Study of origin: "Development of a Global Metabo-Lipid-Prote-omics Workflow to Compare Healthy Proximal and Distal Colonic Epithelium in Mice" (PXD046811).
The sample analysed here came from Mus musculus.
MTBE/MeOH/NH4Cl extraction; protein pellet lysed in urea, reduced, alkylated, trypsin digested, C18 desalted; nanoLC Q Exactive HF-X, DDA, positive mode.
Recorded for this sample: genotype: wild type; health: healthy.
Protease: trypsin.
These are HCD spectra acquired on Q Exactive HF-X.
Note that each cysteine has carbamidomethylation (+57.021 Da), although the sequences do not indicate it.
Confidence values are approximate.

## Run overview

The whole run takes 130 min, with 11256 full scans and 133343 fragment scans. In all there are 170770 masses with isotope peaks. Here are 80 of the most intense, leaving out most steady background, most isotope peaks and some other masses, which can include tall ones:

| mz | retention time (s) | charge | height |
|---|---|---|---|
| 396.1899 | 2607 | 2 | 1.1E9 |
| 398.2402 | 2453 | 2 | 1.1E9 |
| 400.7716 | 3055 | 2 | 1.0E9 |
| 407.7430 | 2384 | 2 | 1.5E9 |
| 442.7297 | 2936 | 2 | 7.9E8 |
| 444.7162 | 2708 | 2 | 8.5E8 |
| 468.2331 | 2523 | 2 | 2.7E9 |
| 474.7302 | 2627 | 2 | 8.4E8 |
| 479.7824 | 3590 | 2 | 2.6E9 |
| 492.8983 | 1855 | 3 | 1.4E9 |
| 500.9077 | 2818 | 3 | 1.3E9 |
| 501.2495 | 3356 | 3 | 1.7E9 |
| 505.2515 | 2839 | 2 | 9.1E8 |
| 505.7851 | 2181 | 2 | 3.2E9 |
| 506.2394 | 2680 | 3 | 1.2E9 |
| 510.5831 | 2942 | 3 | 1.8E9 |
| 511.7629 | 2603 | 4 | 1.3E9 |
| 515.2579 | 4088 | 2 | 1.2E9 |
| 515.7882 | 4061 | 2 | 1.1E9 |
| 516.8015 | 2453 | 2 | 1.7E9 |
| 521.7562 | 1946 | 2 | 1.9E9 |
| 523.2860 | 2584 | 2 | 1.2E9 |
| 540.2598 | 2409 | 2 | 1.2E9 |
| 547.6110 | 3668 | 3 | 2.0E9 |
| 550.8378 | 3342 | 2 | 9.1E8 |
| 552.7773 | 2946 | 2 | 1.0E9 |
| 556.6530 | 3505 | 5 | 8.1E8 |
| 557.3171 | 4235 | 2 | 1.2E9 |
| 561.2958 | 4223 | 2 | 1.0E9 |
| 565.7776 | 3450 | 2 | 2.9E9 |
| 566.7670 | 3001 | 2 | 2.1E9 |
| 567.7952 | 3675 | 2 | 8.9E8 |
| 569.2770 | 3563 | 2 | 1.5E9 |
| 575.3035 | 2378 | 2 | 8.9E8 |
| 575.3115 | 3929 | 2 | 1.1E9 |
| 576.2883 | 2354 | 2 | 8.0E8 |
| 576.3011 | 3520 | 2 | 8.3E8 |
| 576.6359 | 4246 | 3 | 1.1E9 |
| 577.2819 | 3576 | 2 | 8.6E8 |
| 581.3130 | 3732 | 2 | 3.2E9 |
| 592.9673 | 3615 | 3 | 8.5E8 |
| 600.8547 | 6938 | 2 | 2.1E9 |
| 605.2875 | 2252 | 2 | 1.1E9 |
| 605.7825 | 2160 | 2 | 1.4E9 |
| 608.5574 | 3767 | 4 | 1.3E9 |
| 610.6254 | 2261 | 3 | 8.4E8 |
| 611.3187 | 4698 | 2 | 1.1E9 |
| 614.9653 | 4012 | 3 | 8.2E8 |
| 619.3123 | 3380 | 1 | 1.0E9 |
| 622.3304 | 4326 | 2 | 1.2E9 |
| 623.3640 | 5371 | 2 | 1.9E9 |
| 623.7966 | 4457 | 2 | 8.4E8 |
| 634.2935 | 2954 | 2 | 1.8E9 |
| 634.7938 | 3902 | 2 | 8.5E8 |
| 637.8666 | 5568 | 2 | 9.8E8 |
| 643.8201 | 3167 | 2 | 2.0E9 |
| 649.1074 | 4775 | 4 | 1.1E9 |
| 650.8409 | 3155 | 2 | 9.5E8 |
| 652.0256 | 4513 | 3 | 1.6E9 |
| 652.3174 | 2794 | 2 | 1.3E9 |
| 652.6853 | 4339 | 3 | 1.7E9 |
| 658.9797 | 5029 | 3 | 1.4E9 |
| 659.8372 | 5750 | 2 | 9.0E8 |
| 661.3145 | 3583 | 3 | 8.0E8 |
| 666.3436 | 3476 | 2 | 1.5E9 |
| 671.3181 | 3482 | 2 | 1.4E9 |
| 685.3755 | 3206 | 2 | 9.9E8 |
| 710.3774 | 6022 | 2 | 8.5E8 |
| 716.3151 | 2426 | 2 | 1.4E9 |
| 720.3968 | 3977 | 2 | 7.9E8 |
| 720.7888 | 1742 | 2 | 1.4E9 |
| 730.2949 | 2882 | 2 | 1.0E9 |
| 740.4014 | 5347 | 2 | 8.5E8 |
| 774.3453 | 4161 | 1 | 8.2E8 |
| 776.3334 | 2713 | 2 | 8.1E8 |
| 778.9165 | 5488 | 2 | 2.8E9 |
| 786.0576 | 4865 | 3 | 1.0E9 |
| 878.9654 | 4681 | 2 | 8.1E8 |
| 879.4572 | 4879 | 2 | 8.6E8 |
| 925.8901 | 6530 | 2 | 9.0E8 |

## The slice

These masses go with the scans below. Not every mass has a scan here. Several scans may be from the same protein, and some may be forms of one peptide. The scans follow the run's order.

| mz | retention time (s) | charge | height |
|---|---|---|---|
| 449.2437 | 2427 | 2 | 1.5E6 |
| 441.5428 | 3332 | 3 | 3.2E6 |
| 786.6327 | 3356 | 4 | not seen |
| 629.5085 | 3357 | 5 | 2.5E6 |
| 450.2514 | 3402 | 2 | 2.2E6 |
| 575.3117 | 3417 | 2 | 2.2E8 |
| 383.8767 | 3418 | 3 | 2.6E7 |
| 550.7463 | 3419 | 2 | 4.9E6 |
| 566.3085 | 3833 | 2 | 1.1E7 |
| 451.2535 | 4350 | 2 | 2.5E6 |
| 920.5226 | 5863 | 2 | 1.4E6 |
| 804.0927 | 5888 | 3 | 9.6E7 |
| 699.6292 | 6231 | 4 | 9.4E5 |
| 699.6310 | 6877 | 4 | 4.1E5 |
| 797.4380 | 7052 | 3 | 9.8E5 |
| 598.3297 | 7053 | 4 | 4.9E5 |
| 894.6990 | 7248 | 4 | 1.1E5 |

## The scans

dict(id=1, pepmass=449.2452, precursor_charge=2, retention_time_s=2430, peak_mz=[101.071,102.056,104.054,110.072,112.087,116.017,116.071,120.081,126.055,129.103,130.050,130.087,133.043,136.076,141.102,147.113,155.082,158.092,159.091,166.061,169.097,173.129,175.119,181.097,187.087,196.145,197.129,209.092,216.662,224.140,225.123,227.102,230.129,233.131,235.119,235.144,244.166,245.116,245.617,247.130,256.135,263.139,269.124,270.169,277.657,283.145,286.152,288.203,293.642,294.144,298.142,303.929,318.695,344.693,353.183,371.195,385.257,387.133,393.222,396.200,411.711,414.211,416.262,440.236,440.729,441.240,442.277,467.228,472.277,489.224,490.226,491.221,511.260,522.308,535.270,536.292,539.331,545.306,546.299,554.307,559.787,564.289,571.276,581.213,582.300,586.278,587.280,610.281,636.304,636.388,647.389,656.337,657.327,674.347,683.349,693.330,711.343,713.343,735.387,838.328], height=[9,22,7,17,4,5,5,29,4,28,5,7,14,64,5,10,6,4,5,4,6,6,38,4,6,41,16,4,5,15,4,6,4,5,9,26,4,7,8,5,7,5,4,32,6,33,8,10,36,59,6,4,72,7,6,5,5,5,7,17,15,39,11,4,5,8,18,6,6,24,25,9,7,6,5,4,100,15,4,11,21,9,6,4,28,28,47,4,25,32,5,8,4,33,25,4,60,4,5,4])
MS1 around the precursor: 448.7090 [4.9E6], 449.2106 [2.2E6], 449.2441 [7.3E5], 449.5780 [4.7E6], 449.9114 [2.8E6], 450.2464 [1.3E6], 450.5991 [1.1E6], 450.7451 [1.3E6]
Proposed sequence: no confident match

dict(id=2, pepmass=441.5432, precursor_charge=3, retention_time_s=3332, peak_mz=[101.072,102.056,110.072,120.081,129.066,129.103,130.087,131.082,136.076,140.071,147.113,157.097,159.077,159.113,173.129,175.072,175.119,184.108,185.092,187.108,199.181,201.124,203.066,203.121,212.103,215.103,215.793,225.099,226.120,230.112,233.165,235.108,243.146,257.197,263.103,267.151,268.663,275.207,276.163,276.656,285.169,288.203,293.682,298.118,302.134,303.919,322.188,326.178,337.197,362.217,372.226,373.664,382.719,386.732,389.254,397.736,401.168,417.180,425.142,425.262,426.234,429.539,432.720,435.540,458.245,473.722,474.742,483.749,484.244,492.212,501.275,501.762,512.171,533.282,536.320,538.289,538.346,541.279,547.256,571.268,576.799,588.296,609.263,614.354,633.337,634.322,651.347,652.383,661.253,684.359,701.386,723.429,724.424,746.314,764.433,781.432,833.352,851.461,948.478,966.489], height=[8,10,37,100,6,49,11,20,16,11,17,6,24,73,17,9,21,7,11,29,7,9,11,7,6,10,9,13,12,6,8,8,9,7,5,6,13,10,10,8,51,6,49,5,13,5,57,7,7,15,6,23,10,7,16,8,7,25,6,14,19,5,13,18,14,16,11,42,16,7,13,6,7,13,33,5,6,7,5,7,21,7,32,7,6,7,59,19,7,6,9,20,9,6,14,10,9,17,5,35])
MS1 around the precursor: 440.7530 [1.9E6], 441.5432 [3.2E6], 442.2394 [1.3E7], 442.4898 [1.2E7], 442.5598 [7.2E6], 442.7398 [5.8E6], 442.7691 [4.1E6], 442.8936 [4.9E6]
Proposed sequence: QTFLSHGDDFR, high
Protein: Protein FAM83H (Fam83h, Q148V8)
Matched peaks: immonium F at 120.081; y2+ at 322.188; immonium H at 110.072; y5+ at 609.263; y7++ at 417.180; y6++ at 373.664; y1+ at 175.119; precursor-H2O+++ at 435.540; y8++ at 473.722; y7+ at 833.352; a1+ at 101.072; b9-H2O++ at 492.212; b2-H2O+ at 212.103; b2+ at 230.112; y6+ at 746.314; int. HGDD at 425.142; y9++ at 547.256

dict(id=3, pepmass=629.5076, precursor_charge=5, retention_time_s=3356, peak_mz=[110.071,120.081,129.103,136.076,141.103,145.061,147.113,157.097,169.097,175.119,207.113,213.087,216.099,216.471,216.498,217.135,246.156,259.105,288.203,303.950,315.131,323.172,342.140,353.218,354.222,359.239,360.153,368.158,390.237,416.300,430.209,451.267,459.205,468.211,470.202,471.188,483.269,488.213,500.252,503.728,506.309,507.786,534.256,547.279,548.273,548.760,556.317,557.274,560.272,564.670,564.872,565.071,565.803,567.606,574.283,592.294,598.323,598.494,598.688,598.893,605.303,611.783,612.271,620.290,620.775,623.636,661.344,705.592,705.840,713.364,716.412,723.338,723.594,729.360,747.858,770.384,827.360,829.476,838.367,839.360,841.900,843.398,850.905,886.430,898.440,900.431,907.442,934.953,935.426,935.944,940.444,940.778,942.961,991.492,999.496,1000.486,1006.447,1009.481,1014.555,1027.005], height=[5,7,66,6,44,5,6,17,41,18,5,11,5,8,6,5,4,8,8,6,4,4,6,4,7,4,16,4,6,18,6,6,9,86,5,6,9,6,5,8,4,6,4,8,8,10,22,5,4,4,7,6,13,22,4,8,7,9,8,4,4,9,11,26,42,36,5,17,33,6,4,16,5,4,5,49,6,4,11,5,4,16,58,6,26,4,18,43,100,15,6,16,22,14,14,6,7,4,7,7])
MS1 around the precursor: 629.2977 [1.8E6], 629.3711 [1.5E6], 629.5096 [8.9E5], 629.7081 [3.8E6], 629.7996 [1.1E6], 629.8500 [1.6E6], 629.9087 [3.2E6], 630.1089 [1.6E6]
Proposed sequence: GVPAPGPAHSSPDVGRPTTAGDLAPDMSDKDK, fairly high
Protein: Protein FAM83H (Fam83h, Q148V8)
Matched peaks: y8+ at 935.426; y8++ at 468.211; a2+ at 129.103; b2+ at 157.097; y6+ at 723.338; y28+++ 13C at 940.778; y7+ at 838.367; y8-H2O++ at 459.205; y9++ at 503.728; y5+ at 592.294; y9+ at 1006.447; y1+ at 147.113; y3+ at 390.237; b23+++ at 713.364; y28+++ at 940.444; immonium H at 110.071; y5-H2O+ at 574.283; y17-H2O++ at 900.431; y10++ at 560.272; int. PAPG at 323.172; y21+++ at 729.360
Probably mixed in: SGNTQGDFYIR, charge 2, m/z 629.30; its peaks: b2+ at 145.061; y1+ at 175.119; b3+ at 259.105; y2+ at 288.203; b4+ at 360.153; y3+ at 451.267; b5+ at 488.213; y6+ at 770.384; y7+ at 898.440; y8+ at 999.496

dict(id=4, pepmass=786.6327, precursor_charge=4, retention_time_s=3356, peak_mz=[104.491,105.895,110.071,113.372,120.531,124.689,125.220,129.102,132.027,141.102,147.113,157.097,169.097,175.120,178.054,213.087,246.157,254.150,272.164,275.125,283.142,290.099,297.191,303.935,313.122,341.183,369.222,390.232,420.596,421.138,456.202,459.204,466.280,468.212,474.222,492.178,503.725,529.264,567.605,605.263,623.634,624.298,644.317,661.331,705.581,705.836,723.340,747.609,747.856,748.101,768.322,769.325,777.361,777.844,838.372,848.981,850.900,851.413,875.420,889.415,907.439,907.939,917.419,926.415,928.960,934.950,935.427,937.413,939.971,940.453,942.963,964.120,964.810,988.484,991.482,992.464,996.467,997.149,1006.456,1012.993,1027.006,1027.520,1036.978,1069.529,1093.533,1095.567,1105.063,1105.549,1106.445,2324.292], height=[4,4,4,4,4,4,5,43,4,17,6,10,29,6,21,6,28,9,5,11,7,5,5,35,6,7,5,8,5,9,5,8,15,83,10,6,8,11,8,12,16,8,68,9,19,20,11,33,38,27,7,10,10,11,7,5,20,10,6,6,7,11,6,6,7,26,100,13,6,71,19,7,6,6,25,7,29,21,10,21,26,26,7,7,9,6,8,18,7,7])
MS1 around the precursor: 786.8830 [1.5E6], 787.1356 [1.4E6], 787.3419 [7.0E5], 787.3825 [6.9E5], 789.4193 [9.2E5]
The same neutral mass as scan 3, in a different charge state and at about the same time. The peaks in common include scan 3's y3+, y6+, y7+, y8+, y8++, y9+, y9++ and y28+++.
Proposed sequence: GVPAPGPAHSSPDVGRPTTAGDLAPDMSDKDK, fairly high
Protein: Protein FAM83H (Fam83h, Q148V8)
Matched peaks: y8+ at 935.427; y8++ at 468.212; y28+++ at 940.453; a2+ at 129.102; y30++++ 13C at 747.856; y30++++ at 747.609; y30+++ at 996.467; y30++++ 13C2 at 748.101; b22++ at 1012.993; y6+ at 723.340; b2+ at 157.097; b27+++ at 851.413; y9+ at 1006.456; b3+ at 254.150; y21++ at 1093.533; b24++ at 1105.063; y3+ at 390.232; y9++ at 503.725; y8-H2O++ at 459.204; b23++ at 1069.529; y29+++ at 964.120; y18-H2O++ at 928.960; y7+ at 838.372; y8-H2O+ at 917.419; y1+ at 147.113; immonium H at 110.071

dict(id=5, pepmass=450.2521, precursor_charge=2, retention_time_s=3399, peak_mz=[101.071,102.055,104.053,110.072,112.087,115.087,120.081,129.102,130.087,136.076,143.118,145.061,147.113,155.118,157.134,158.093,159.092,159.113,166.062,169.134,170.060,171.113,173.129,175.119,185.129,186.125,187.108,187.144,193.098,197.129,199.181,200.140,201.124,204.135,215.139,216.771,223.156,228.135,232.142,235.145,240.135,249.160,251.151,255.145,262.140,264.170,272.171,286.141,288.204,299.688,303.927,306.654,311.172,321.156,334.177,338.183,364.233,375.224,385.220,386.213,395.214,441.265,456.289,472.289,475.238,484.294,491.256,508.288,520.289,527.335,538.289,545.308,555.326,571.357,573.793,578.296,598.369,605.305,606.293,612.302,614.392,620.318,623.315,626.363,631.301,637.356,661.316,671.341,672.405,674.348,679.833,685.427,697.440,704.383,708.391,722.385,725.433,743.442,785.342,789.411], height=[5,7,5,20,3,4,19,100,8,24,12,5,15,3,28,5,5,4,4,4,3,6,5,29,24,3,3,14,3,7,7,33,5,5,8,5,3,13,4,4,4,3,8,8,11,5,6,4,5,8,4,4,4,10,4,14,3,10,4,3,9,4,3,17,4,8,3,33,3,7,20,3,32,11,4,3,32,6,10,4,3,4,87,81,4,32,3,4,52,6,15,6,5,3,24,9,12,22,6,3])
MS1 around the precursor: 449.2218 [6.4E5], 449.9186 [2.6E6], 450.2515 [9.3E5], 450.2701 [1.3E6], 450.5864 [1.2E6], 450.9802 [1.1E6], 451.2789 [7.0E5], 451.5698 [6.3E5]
Proposed sequence: unknown

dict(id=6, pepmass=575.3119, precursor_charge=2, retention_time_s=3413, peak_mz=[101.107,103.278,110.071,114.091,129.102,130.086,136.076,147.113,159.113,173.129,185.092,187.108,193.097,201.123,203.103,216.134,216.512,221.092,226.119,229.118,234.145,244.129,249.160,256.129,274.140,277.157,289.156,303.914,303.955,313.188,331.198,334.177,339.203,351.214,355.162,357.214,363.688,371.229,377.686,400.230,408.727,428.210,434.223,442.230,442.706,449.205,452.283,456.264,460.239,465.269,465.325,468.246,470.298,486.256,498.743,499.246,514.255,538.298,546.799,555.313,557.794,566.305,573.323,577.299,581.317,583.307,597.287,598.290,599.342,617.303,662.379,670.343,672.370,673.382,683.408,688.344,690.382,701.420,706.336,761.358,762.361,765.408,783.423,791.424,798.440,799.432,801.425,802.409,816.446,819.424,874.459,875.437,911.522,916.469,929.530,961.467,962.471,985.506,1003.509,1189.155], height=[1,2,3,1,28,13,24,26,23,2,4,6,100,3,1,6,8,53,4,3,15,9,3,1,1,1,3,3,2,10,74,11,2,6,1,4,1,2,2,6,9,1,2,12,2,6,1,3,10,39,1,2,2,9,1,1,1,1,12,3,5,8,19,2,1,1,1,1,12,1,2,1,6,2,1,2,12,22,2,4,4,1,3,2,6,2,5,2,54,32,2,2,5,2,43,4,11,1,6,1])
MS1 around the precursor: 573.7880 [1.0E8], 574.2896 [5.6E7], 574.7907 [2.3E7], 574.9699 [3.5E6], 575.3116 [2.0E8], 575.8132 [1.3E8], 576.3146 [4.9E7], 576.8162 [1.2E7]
Proposed sequence: GYLDKLEPSK, high
Protein: ATP synthase F(1) complex subunit alpha, mitochondrial (Atp5f1a, Q03265)
Matched peaks: a2+ at 193.097; y3+ at 331.198; y7+ at 816.446; b2+ at 221.092; y8+ at 929.530; y8++ at 465.269; b7+ at 819.424; y1-H2O+ at 129.102; y1+ at 147.113; immonium Y at 136.076; y6+ at 701.420; y5+ at 573.323; y2+ at 234.145; y1-NH3+ at 130.086; b6+ at 690.382; y9++ at 546.799; y4-H2O+ at 442.230; b3+ at 334.177; y4+ at 460.239; y3-H2O+ at 313.188; int. DK at 244.129; int. DKLE at 486.256; y7++ at 408.727; precursor-H2O++ at 566.305; b4+ at 449.205; y7-H2O+ at 798.440; y6++ at 351.214; b9+ at 1003.509; y2-H2O+ at 216.134; b6-H2O+ at 672.370; y8-H2O+ at 911.522; int. PS at 185.092; int. LDK at 357.214; int. LD at 229.118; y8-H2O++ at 456.264; b5++ at 289.156; y5-H2O+ at 555.313; int. LD-CO at 201.123; b5+ at 577.299; int. KLE at 371.229; b8+ at 916.469; int. LDKL at 470.298; b9-H2O+ at 985.506; y6-H2O+ at 683.408; immonium K at 101.107

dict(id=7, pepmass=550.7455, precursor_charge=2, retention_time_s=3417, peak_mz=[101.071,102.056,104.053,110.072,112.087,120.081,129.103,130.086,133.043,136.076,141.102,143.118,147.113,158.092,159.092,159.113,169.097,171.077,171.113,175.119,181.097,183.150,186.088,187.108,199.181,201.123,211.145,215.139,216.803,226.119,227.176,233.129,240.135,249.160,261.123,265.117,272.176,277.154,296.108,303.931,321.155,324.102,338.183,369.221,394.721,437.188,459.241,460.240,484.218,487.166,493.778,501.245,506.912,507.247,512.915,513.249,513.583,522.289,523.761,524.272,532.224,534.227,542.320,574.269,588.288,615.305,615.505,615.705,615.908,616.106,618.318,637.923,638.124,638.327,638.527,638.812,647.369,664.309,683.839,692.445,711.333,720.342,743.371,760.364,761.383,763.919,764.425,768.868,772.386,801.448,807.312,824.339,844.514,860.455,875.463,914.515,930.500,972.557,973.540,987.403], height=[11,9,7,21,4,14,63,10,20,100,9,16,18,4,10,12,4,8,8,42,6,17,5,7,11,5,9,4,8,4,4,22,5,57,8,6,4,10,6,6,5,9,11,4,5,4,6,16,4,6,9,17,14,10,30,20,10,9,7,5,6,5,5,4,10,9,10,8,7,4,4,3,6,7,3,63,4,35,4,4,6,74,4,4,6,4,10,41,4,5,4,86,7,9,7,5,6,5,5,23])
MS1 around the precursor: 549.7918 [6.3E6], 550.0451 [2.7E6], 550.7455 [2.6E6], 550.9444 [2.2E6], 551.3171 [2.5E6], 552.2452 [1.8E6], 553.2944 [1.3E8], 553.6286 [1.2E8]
Proposed sequence: LYCYYYR, high
Protein: Protein O-glucosyltransferase 3 (Poglut3, G5E897)
Matched peaks: immonium Y at 136.076; y5+ at 824.339; a2+ at 249.160; y1+ at 175.119; y4+ at 664.309; y6+ at 987.403; immonium C(cam) at 133.043; y3+ at 501.245; y2+ at 338.183; b2+ at 277.154; int. YCY at 487.166; y2-NH3+ at 321.155; b3+ at 437.188; immonium R-NH3 at 112.087; y1-NH3+ at 158.092; y3-NH3+ at 484.218; y5-NH3+ at 807.312

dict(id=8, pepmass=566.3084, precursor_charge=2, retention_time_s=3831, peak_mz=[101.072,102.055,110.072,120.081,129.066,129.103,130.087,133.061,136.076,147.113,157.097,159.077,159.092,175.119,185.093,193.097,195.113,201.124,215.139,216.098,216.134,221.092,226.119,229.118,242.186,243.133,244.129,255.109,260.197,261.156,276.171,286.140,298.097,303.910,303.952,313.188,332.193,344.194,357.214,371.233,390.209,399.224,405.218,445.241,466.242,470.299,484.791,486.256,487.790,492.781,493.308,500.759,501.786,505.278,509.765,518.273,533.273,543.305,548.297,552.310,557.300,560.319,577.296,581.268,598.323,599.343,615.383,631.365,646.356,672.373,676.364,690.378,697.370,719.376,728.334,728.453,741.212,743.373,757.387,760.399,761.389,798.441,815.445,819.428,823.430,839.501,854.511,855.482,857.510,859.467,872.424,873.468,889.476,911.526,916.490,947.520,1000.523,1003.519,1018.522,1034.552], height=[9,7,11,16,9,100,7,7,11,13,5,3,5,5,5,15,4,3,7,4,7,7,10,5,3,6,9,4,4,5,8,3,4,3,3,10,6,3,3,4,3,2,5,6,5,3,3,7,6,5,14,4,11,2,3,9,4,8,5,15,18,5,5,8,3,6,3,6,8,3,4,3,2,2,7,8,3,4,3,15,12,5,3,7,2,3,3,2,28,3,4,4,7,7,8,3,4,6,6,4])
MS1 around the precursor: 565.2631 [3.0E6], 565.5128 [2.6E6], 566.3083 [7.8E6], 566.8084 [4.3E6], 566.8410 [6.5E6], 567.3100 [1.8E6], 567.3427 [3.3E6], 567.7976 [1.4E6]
Compared with scan 6, the neutral mass is about 18.01 Da lighter. Shared peaks include that scan's b2+, b5+, b6+, b7+, b8+ and y1+. Shifted by that mass: that scan's y2+ to 216.134, y3+ to 313.188, y7+ to 798.441, y8+ to 911.526.
Proposed sequence: GYLDKLEPS[-18.0106]K, medium
Protein: ATP synthase F(1) complex subunit alpha, mitochondrial (Atp5f1a, Q03265), if the peptide is right
Matched peaks: y1-H2O+ at 129.103; precursor-H2O++ at 557.300; a2+ at 193.097; y1+ at 147.113; immonium Y at 136.076; y3+ at 313.188; b8+ at 916.490; y2+ at 216.134; immonium E at 102.055; b7+ at 819.428; y1-NH3+ at 130.087; b2+ at 221.092; y8+ at 911.526; b5+ at 577.296; y7+ at 798.441; b6-H2O+ at 672.373; b6+ at 690.378

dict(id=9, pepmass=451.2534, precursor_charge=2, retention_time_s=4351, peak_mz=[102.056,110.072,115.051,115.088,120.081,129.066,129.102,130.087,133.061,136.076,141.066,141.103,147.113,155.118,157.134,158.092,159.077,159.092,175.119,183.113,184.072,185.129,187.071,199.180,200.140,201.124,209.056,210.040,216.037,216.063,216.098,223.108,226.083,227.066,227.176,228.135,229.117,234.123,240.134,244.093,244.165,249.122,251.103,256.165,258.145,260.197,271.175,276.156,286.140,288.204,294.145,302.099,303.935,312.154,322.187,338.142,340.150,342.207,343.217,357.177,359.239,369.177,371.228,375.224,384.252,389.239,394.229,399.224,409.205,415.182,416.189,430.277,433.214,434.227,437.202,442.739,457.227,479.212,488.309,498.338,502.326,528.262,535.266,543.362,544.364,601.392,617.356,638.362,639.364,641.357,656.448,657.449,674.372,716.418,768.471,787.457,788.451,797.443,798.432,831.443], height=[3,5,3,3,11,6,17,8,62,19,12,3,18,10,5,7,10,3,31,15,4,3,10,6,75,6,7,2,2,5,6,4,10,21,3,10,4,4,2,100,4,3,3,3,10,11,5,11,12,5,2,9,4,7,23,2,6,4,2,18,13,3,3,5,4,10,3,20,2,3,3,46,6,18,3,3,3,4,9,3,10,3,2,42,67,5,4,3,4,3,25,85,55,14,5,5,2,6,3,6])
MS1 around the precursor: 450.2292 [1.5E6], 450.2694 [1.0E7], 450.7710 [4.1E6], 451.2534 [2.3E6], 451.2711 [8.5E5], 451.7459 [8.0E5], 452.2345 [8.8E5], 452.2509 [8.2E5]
Proposed sequence: NLGDLLEK, high
Protein: Protein O-glucosyltransferase 3 (Poglut3, G5E897)
Matched peaks: a2+ at 200.140; y6+ at 674.372; y1+ at 147.113; y1-H2O+ at 129.102; y2+ at 276.156; y4+ at 502.326; y3+ at 389.239; y2-H2O+ at 258.145; b2+ at 228.135; y1-NH3+ at 130.087; y7+ at 787.457; y5+ at 617.356; precursor-NH3++ at 442.739; immonium E at 102.056; y3-H2O+ at 371.228; y7++ at 394.229
Probably mixed in: DQLLAAIR, charge 2, m/z 450.27; its peaks: y1+ at 175.119; b2+ at 244.093; y2+ at 288.204; b3+ at 357.177; y3+ at 359.239; y4+ at 430.277; y5+ at 543.362; y6+ at 656.448

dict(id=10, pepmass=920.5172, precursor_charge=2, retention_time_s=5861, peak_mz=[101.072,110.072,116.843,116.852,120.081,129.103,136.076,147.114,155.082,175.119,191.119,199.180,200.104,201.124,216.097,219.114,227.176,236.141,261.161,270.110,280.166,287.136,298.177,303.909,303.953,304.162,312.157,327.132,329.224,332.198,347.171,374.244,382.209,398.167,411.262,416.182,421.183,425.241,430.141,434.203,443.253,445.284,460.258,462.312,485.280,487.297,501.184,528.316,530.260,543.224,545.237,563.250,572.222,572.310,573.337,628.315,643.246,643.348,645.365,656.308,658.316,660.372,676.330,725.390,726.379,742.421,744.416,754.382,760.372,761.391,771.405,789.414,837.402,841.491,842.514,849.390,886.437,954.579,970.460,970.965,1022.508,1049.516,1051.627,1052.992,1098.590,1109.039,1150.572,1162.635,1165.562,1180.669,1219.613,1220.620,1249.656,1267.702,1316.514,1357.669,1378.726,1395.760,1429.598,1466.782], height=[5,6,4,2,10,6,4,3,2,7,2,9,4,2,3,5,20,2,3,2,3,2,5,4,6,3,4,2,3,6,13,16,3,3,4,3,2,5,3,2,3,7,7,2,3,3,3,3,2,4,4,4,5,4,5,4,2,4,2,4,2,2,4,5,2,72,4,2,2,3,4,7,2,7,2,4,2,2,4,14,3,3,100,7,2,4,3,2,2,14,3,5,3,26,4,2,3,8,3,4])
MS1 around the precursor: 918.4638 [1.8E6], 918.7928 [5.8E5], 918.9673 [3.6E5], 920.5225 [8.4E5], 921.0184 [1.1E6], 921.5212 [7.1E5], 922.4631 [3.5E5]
Proposed sequence: ILFAQSEPLVPSAGALAR, high
Protein: Protein FAM83H (Fam83h, Q148V8)
Matched peaks: y11+ at 1051.627; y8+ at 742.421; y13+ at 1267.702; b2+ at 227.176; b3+ at 374.244; y12+ at 1180.669; int. FAQ at 347.171; immonium F at 120.081; a2+ at 199.180; y14+ at 1395.760; b4+ at 445.284; int. LFAQ at 460.258; y1+ at 175.119; b7+ at 789.414; y9+ at 841.491; int. LFA at 332.198; b5+ at 573.337; int. FA at 219.114; immonium Q at 101.072; y8-NH3+ at 725.390; int. AQ at 200.104; b6-NH3+ at 643.348; b7-H2O+ at 771.405; int. LF at 261.161; int. QS at 216.097; y14-NH3+ at 1378.726; y5+ at 487.297; y10+ at 954.579; int. FA-CO at 191.119; b6+ at 660.372; int. FAQS at 434.203; int. AQS at 287.136; y7+ at 645.365

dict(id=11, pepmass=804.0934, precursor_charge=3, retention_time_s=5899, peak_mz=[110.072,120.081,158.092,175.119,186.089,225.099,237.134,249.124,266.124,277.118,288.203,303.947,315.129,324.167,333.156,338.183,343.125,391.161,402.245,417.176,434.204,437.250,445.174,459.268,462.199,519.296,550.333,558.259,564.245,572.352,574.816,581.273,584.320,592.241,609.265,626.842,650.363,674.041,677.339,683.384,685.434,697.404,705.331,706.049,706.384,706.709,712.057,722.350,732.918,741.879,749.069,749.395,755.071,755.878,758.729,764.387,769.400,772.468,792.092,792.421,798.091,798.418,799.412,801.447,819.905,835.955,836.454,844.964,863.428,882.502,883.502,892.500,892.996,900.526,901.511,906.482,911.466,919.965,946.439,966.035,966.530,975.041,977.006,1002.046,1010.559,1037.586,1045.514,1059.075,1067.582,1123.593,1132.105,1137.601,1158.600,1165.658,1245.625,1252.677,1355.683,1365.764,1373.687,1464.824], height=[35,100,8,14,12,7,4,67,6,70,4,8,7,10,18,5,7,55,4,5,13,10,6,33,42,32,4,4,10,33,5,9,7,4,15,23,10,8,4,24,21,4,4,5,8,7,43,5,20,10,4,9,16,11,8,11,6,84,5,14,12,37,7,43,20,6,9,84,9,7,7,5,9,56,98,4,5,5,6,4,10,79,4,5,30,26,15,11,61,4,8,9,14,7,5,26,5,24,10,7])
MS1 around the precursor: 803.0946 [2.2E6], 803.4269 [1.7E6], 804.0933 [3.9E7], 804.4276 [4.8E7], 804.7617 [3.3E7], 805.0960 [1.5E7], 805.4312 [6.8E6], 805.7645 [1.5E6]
Proposed sequence: FENAFLSHVISQHQSLLGNIR, high
Protein: ATP synthase F(1) complex subunit alpha, mitochondrial (Atp5f1a, Q03265)
Matched peaks: immonium F at 120.081; y16++ at 901.511; y15++ at 844.964; y7+ at 772.468; y17++ at 975.041; b2+ at 277.118; a2+ at 249.124; y19++ at 1067.582; y8+ at 900.526; b3+ at 391.161; y14++ at 801.447; y19+++ at 712.057; b4+ at 462.199; precursor-NH3+++ at 798.418; immonium H at 110.072; y4+ at 459.268; y5+ at 572.352; y9++ at 519.296; y18++ at 1010.559; y9+ at 1037.586; y11+ at 1252.677; y12++ at 683.384; y12+ at 1365.764; y11++ at 626.842; y6+ at 685.434; y13++ at 732.918; b14++ at 819.905; int. NAF at 333.156; y20+++ at 755.071; b5+ at 609.265; b9+ at 1045.514; y1+ at 175.119; b10+ at 1158.600; a4+ at 434.204; int. NA at 186.089; precursor-H2O+++ at 798.091; b13++ at 755.878; y19-NH3++ at 1059.075; int. SHV at 324.167; y17-NH3++ at 966.530; int. LSHV at 437.250; b12+ at 1373.687; b15++ at 863.428; y15-NH3++ at 836.454; a5+ at 581.273; y16-NH3++ at 892.996; y20++ at 1132.105; y18+++ at 674.041; y1-NH3+ at 158.092; int. SH at 225.099; y8-NH3+ at 883.502; int. ENA at 315.129; y13+ at 1464.824; y15-H2O++ at 835.955; b4-NH3+ at 445.174; int. QH at 266.124; b8+ at 946.439; y10-NH3++ at 574.816; b6+ at 722.350; b12-H2O+ at 1355.683; int. LSH at 338.183; b11+ at 1245.625; b16++ at 919.965; y18-NH3++ at 1002.046; y16-H2O++ at 892.500; b5-NH3+ at 592.241; y17-H2O++ at 966.035; y2+ at 288.203; int. HV at 237.134; y20-NH3++ at 1123.593; b6-NH3+ at 705.331; y3+ at 402.245

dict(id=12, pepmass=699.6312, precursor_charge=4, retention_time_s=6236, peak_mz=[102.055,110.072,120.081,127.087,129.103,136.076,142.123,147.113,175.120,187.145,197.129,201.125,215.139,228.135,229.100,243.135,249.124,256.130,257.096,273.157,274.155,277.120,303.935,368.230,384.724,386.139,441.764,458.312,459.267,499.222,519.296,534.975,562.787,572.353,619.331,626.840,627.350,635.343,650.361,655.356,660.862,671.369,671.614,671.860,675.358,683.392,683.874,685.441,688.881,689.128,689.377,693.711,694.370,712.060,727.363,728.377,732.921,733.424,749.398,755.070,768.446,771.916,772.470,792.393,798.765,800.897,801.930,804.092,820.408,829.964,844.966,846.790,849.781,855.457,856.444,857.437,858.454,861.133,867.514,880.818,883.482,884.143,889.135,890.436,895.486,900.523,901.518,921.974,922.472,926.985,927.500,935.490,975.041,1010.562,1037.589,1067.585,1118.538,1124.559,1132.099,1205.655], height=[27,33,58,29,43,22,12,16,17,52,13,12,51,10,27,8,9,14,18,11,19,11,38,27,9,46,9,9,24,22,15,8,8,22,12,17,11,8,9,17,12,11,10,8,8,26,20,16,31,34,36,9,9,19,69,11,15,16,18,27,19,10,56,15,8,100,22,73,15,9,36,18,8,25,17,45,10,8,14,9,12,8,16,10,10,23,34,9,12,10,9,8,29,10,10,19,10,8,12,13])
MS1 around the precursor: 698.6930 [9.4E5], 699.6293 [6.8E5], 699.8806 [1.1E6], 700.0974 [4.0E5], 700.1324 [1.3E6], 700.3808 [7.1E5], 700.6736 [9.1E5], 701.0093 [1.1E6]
Relative to scan 11, the neutral mass is about 385.24 Da heavier. Shared peaks include that scan's y15++, y16++, y17++, y18++, y19++, y19+++, y20++ and y20+++.
Proposed sequence: ITK[+43.0058]FENAFLSHVISQHQSLLGNIR, fairly high
Protein: ATP synthase F(1) complex subunit alpha, mitochondrial (Atp5f1a, Q03265)
Matched peaks: y21+++ at 804.092; immonium F at 120.081; y7+ at 772.470; a2+ at 187.145; b2+ at 215.139; y15++ at 844.966; y16++ at 901.518; immonium H at 110.072; y17++ at 975.041; b3-H2O+ at 368.230; y20+++ at 755.070; immonium E at 102.055; y12++ at 683.392; y4+ at 459.267; y8+ at 900.523; y5+ at 572.353; y19+++ at 712.060; y19++ at 1067.585; y1+ at 175.120; y11++ at 626.840; y6+ at 685.441; y13++ 13C at 733.424; y13++ at 732.921; y9++ at 519.296; y21++ at 1205.655; b2-H2O+ at 197.129; y20++ at 1132.099; y18++ at 1010.562; y9+ at 1037.589; y8-H2O++ at 441.764; y17+++ at 650.361; b17+++ at 675.358; y22+++ at 861.133; b21+++ at 798.765

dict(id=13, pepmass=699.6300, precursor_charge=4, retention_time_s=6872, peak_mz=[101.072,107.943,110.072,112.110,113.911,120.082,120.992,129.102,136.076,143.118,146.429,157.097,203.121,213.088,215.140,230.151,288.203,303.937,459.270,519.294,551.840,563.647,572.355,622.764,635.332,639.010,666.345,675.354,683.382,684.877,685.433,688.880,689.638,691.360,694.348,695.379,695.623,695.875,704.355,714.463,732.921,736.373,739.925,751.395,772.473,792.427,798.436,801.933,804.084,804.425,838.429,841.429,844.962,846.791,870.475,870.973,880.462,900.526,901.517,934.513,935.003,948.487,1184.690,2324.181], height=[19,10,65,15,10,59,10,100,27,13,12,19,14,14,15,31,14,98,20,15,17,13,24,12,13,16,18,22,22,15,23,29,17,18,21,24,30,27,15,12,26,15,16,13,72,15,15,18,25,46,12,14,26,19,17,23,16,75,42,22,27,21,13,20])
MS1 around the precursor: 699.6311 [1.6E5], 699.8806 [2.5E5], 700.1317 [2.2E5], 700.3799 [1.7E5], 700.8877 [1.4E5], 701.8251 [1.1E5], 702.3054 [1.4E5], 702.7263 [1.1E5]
Proposed sequence: not identified

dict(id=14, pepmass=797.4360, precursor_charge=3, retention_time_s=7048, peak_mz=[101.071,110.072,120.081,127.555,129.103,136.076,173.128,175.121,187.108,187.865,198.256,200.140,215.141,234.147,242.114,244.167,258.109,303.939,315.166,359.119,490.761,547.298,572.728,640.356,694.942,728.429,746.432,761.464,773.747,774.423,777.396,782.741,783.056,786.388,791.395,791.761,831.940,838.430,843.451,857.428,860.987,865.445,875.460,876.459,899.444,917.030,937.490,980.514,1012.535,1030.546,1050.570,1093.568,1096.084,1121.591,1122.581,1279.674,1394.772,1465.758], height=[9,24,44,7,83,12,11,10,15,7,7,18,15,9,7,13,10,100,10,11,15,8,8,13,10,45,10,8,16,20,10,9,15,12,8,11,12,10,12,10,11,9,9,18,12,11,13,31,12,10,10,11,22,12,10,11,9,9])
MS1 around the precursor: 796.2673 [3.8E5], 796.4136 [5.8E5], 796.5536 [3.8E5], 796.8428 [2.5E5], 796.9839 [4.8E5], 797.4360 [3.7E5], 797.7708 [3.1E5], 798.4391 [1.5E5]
Proposed sequence: AKDQDILDLVSVLHDPETLLR, high
Protein: Porphobilinogen deaminase (Hmbs, P22907)
Matched peaks: y6+ at 728.429; y8+ at 980.514; immonium H at 110.072; y19++ at 1096.084; b14++ at 774.423; b2+ at 200.140; y8++ at 490.761; y11++ at 640.356; b8+ at 899.444; b9+ at 1012.535; y7+ at 843.451; b15++ at 831.940; y16++ at 917.030; precursor-NH3+++ at 791.761; int. DQD at 359.119; b12-H2O+ at 1279.674; b3+ at 315.166; y13++ at 746.432; y1+ at 175.121; immonium Q at 101.071; y9++ at 547.298

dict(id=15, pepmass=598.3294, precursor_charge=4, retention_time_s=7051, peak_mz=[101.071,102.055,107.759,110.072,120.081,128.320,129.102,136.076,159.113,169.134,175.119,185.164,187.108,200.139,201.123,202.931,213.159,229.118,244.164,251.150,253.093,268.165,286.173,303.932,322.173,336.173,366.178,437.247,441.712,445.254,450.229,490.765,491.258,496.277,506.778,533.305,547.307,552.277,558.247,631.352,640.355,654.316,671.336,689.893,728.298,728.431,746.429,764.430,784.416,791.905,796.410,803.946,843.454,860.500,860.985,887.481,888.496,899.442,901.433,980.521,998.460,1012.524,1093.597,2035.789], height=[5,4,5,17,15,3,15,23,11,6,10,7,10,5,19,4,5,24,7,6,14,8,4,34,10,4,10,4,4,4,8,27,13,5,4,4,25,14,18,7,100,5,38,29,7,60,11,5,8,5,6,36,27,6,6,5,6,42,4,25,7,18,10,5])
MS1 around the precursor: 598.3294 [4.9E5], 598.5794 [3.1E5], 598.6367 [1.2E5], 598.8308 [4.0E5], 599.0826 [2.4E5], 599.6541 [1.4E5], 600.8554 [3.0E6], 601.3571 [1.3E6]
Same neutral mass as scan 14, in a different charge state and at about the same time. The peaks in common include scan 14's y1+, y6+, y7+, y8+, y8++, y9++, y11++ and y13++.
Proposed sequence: AKDQDILDLVSVLHDPETLLR, high
Protein: Porphobilinogen deaminase (Hmbs, P22907)
Matched peaks: y11++ at 640.355; y6+ at 728.431; b8+ at 899.442; b6+ at 671.336; y14++ at 803.946; y12++ at 689.893; y7+ at 843.454; y8++ at 490.765; y8+ at 980.521; y9++ at 547.307; int. DI at 229.118; int. DI-CO at 201.123; b9+ at 1012.524; b5+ at 558.247; immonium H at 110.072; int. HD at 253.093; int. VS-CO at 159.113; y13++ at 746.429; y1+ at 175.119; int. VS at 187.108; int. LHD at 366.178; y9+ at 1093.597; b7+ at 784.416; b8++ at 450.229; int. LV-CO at 185.164; y11-H2O++ at 631.352; y15++ at 860.500; int. LH at 251.150; int. LV at 213.159; b2+ at 200.139; b6-NH3+ at 654.316; immonium Q at 101.071; b8-NH3++ at 441.712; b9++ at 506.778; immonium E at 102.055; b6++ at 336.173

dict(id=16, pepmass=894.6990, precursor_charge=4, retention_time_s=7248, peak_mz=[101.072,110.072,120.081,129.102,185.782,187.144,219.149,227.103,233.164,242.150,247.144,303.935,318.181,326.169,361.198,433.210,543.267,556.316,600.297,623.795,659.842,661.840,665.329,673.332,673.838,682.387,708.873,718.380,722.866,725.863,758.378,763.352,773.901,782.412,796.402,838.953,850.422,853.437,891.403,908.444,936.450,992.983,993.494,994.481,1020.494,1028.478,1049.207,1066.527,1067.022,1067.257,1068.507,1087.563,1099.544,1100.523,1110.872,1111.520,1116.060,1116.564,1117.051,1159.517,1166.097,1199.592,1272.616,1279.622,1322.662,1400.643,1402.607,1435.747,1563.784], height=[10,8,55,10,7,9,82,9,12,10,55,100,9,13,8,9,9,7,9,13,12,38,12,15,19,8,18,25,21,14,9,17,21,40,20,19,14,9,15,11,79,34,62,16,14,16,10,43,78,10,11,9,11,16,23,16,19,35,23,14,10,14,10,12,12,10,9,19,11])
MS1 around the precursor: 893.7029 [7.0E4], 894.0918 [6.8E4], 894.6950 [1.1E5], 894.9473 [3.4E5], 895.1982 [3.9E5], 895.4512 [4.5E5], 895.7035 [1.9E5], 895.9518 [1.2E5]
Proposed sequence: FVADSKDKEPEVVFIGDSLVQLMHQCEIWR, high
Protein: Platelet-activating factor acetylhydrolase IB subunit alpha1 (Pafah1b3, Q61205)
Matched peaks: a2+ at 219.149; y15++ at 936.450; y17++ 13C at 1067.022; immonium F at 120.081; b2+ at 247.144; y17++ at 1066.527; y18++ 13C at 1116.564; y16++ at 992.983; b13++ at 722.866; b14++ at 796.402; b12++ 13C at 673.838; y18++ at 1116.060; b7+ at 763.352; b10-NH3+ at 1100.523; y7+ at 1028.478; b12++ at 673.332; y6+ at 891.403; b9+ at 1020.494; y13++ at 850.422; y8+ at 1159.517; int. PEV at 326.169; b11++ at 623.795; y26-NH3++ at 1563.784; b10-H2O+ at 1099.544; int. QL at 242.150; immonium Q at 101.072; y9+ at 1272.616; y10+ at 1400.643; b4+ at 433.210; int. EP at 227.103; b3+ at 318.181; y2+ at 361.198; immonium H at 110.072

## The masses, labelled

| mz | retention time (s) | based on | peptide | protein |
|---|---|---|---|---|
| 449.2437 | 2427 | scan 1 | unlabelled | - |
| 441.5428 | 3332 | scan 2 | QTFLSHGDDFR | Fam83h |
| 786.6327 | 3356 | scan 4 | GVPAPGPAHSSPDVGRPTTAGDLAPDMSDKDK | Fam83h |
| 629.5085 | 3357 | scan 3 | GVPAPGPAHSSPDVGRPTTAGDLAPDMSDKDK | Fam83h |
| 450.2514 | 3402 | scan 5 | unlabelled | - |
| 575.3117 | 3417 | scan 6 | GYLDKLEPSK | Atp5f1a |
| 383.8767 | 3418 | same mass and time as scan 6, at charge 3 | GYLDKLEPSK | Atp5f1a |
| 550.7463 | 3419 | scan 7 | LYCYYYR | Poglut3 |
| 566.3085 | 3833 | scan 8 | GYLDKLEPS[-18.0106]K (uncertain) | Atp5f1a, if the peptide is right |
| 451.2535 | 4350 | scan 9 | NLGDLLEK | Poglut3 |
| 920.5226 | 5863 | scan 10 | ILFAQSEPLVPSAGALAR | Fam83h |
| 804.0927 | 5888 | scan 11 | FENAFLSHVISQHQSLLGNIR | Atp5f1a |
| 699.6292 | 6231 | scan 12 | ITK[+43.0058]FENAFLSHVISQHQSLLGNIR | Atp5f1a |
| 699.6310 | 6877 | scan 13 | unlabelled | - |
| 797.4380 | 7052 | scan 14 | AKDQDILDLVSVLHDPETLLR | Hmbs |
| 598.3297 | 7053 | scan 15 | AKDQDILDLVSVLHDPETLLR | Hmbs |
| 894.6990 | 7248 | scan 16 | FVADSKDKEPEVVFIGDSLVQLMHQCEIWR | Pafah1b3 |

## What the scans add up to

- Scans 2, 3, 4 and 10: 3 peptides of Protein FAM83H (Fam83h, Q148V8). These scans cover residues 276-293, 431-441 and 1088-1119 of its 1209 residues.
- Scans 6, 11 and 12: 3 peptides of ATP synthase F(1) complex subunit alpha, mitochondrial (Atp5f1a, Q03265). These scans cover residues 494-527 of its 553 residues. Scan 8 may belong here too.
- Scans 7 and 9: 2 peptides of Protein O-glucosyltransferase 3 (Poglut3, G5E897). These scans cover residues 415-422 and 453-459 of its 503 residues.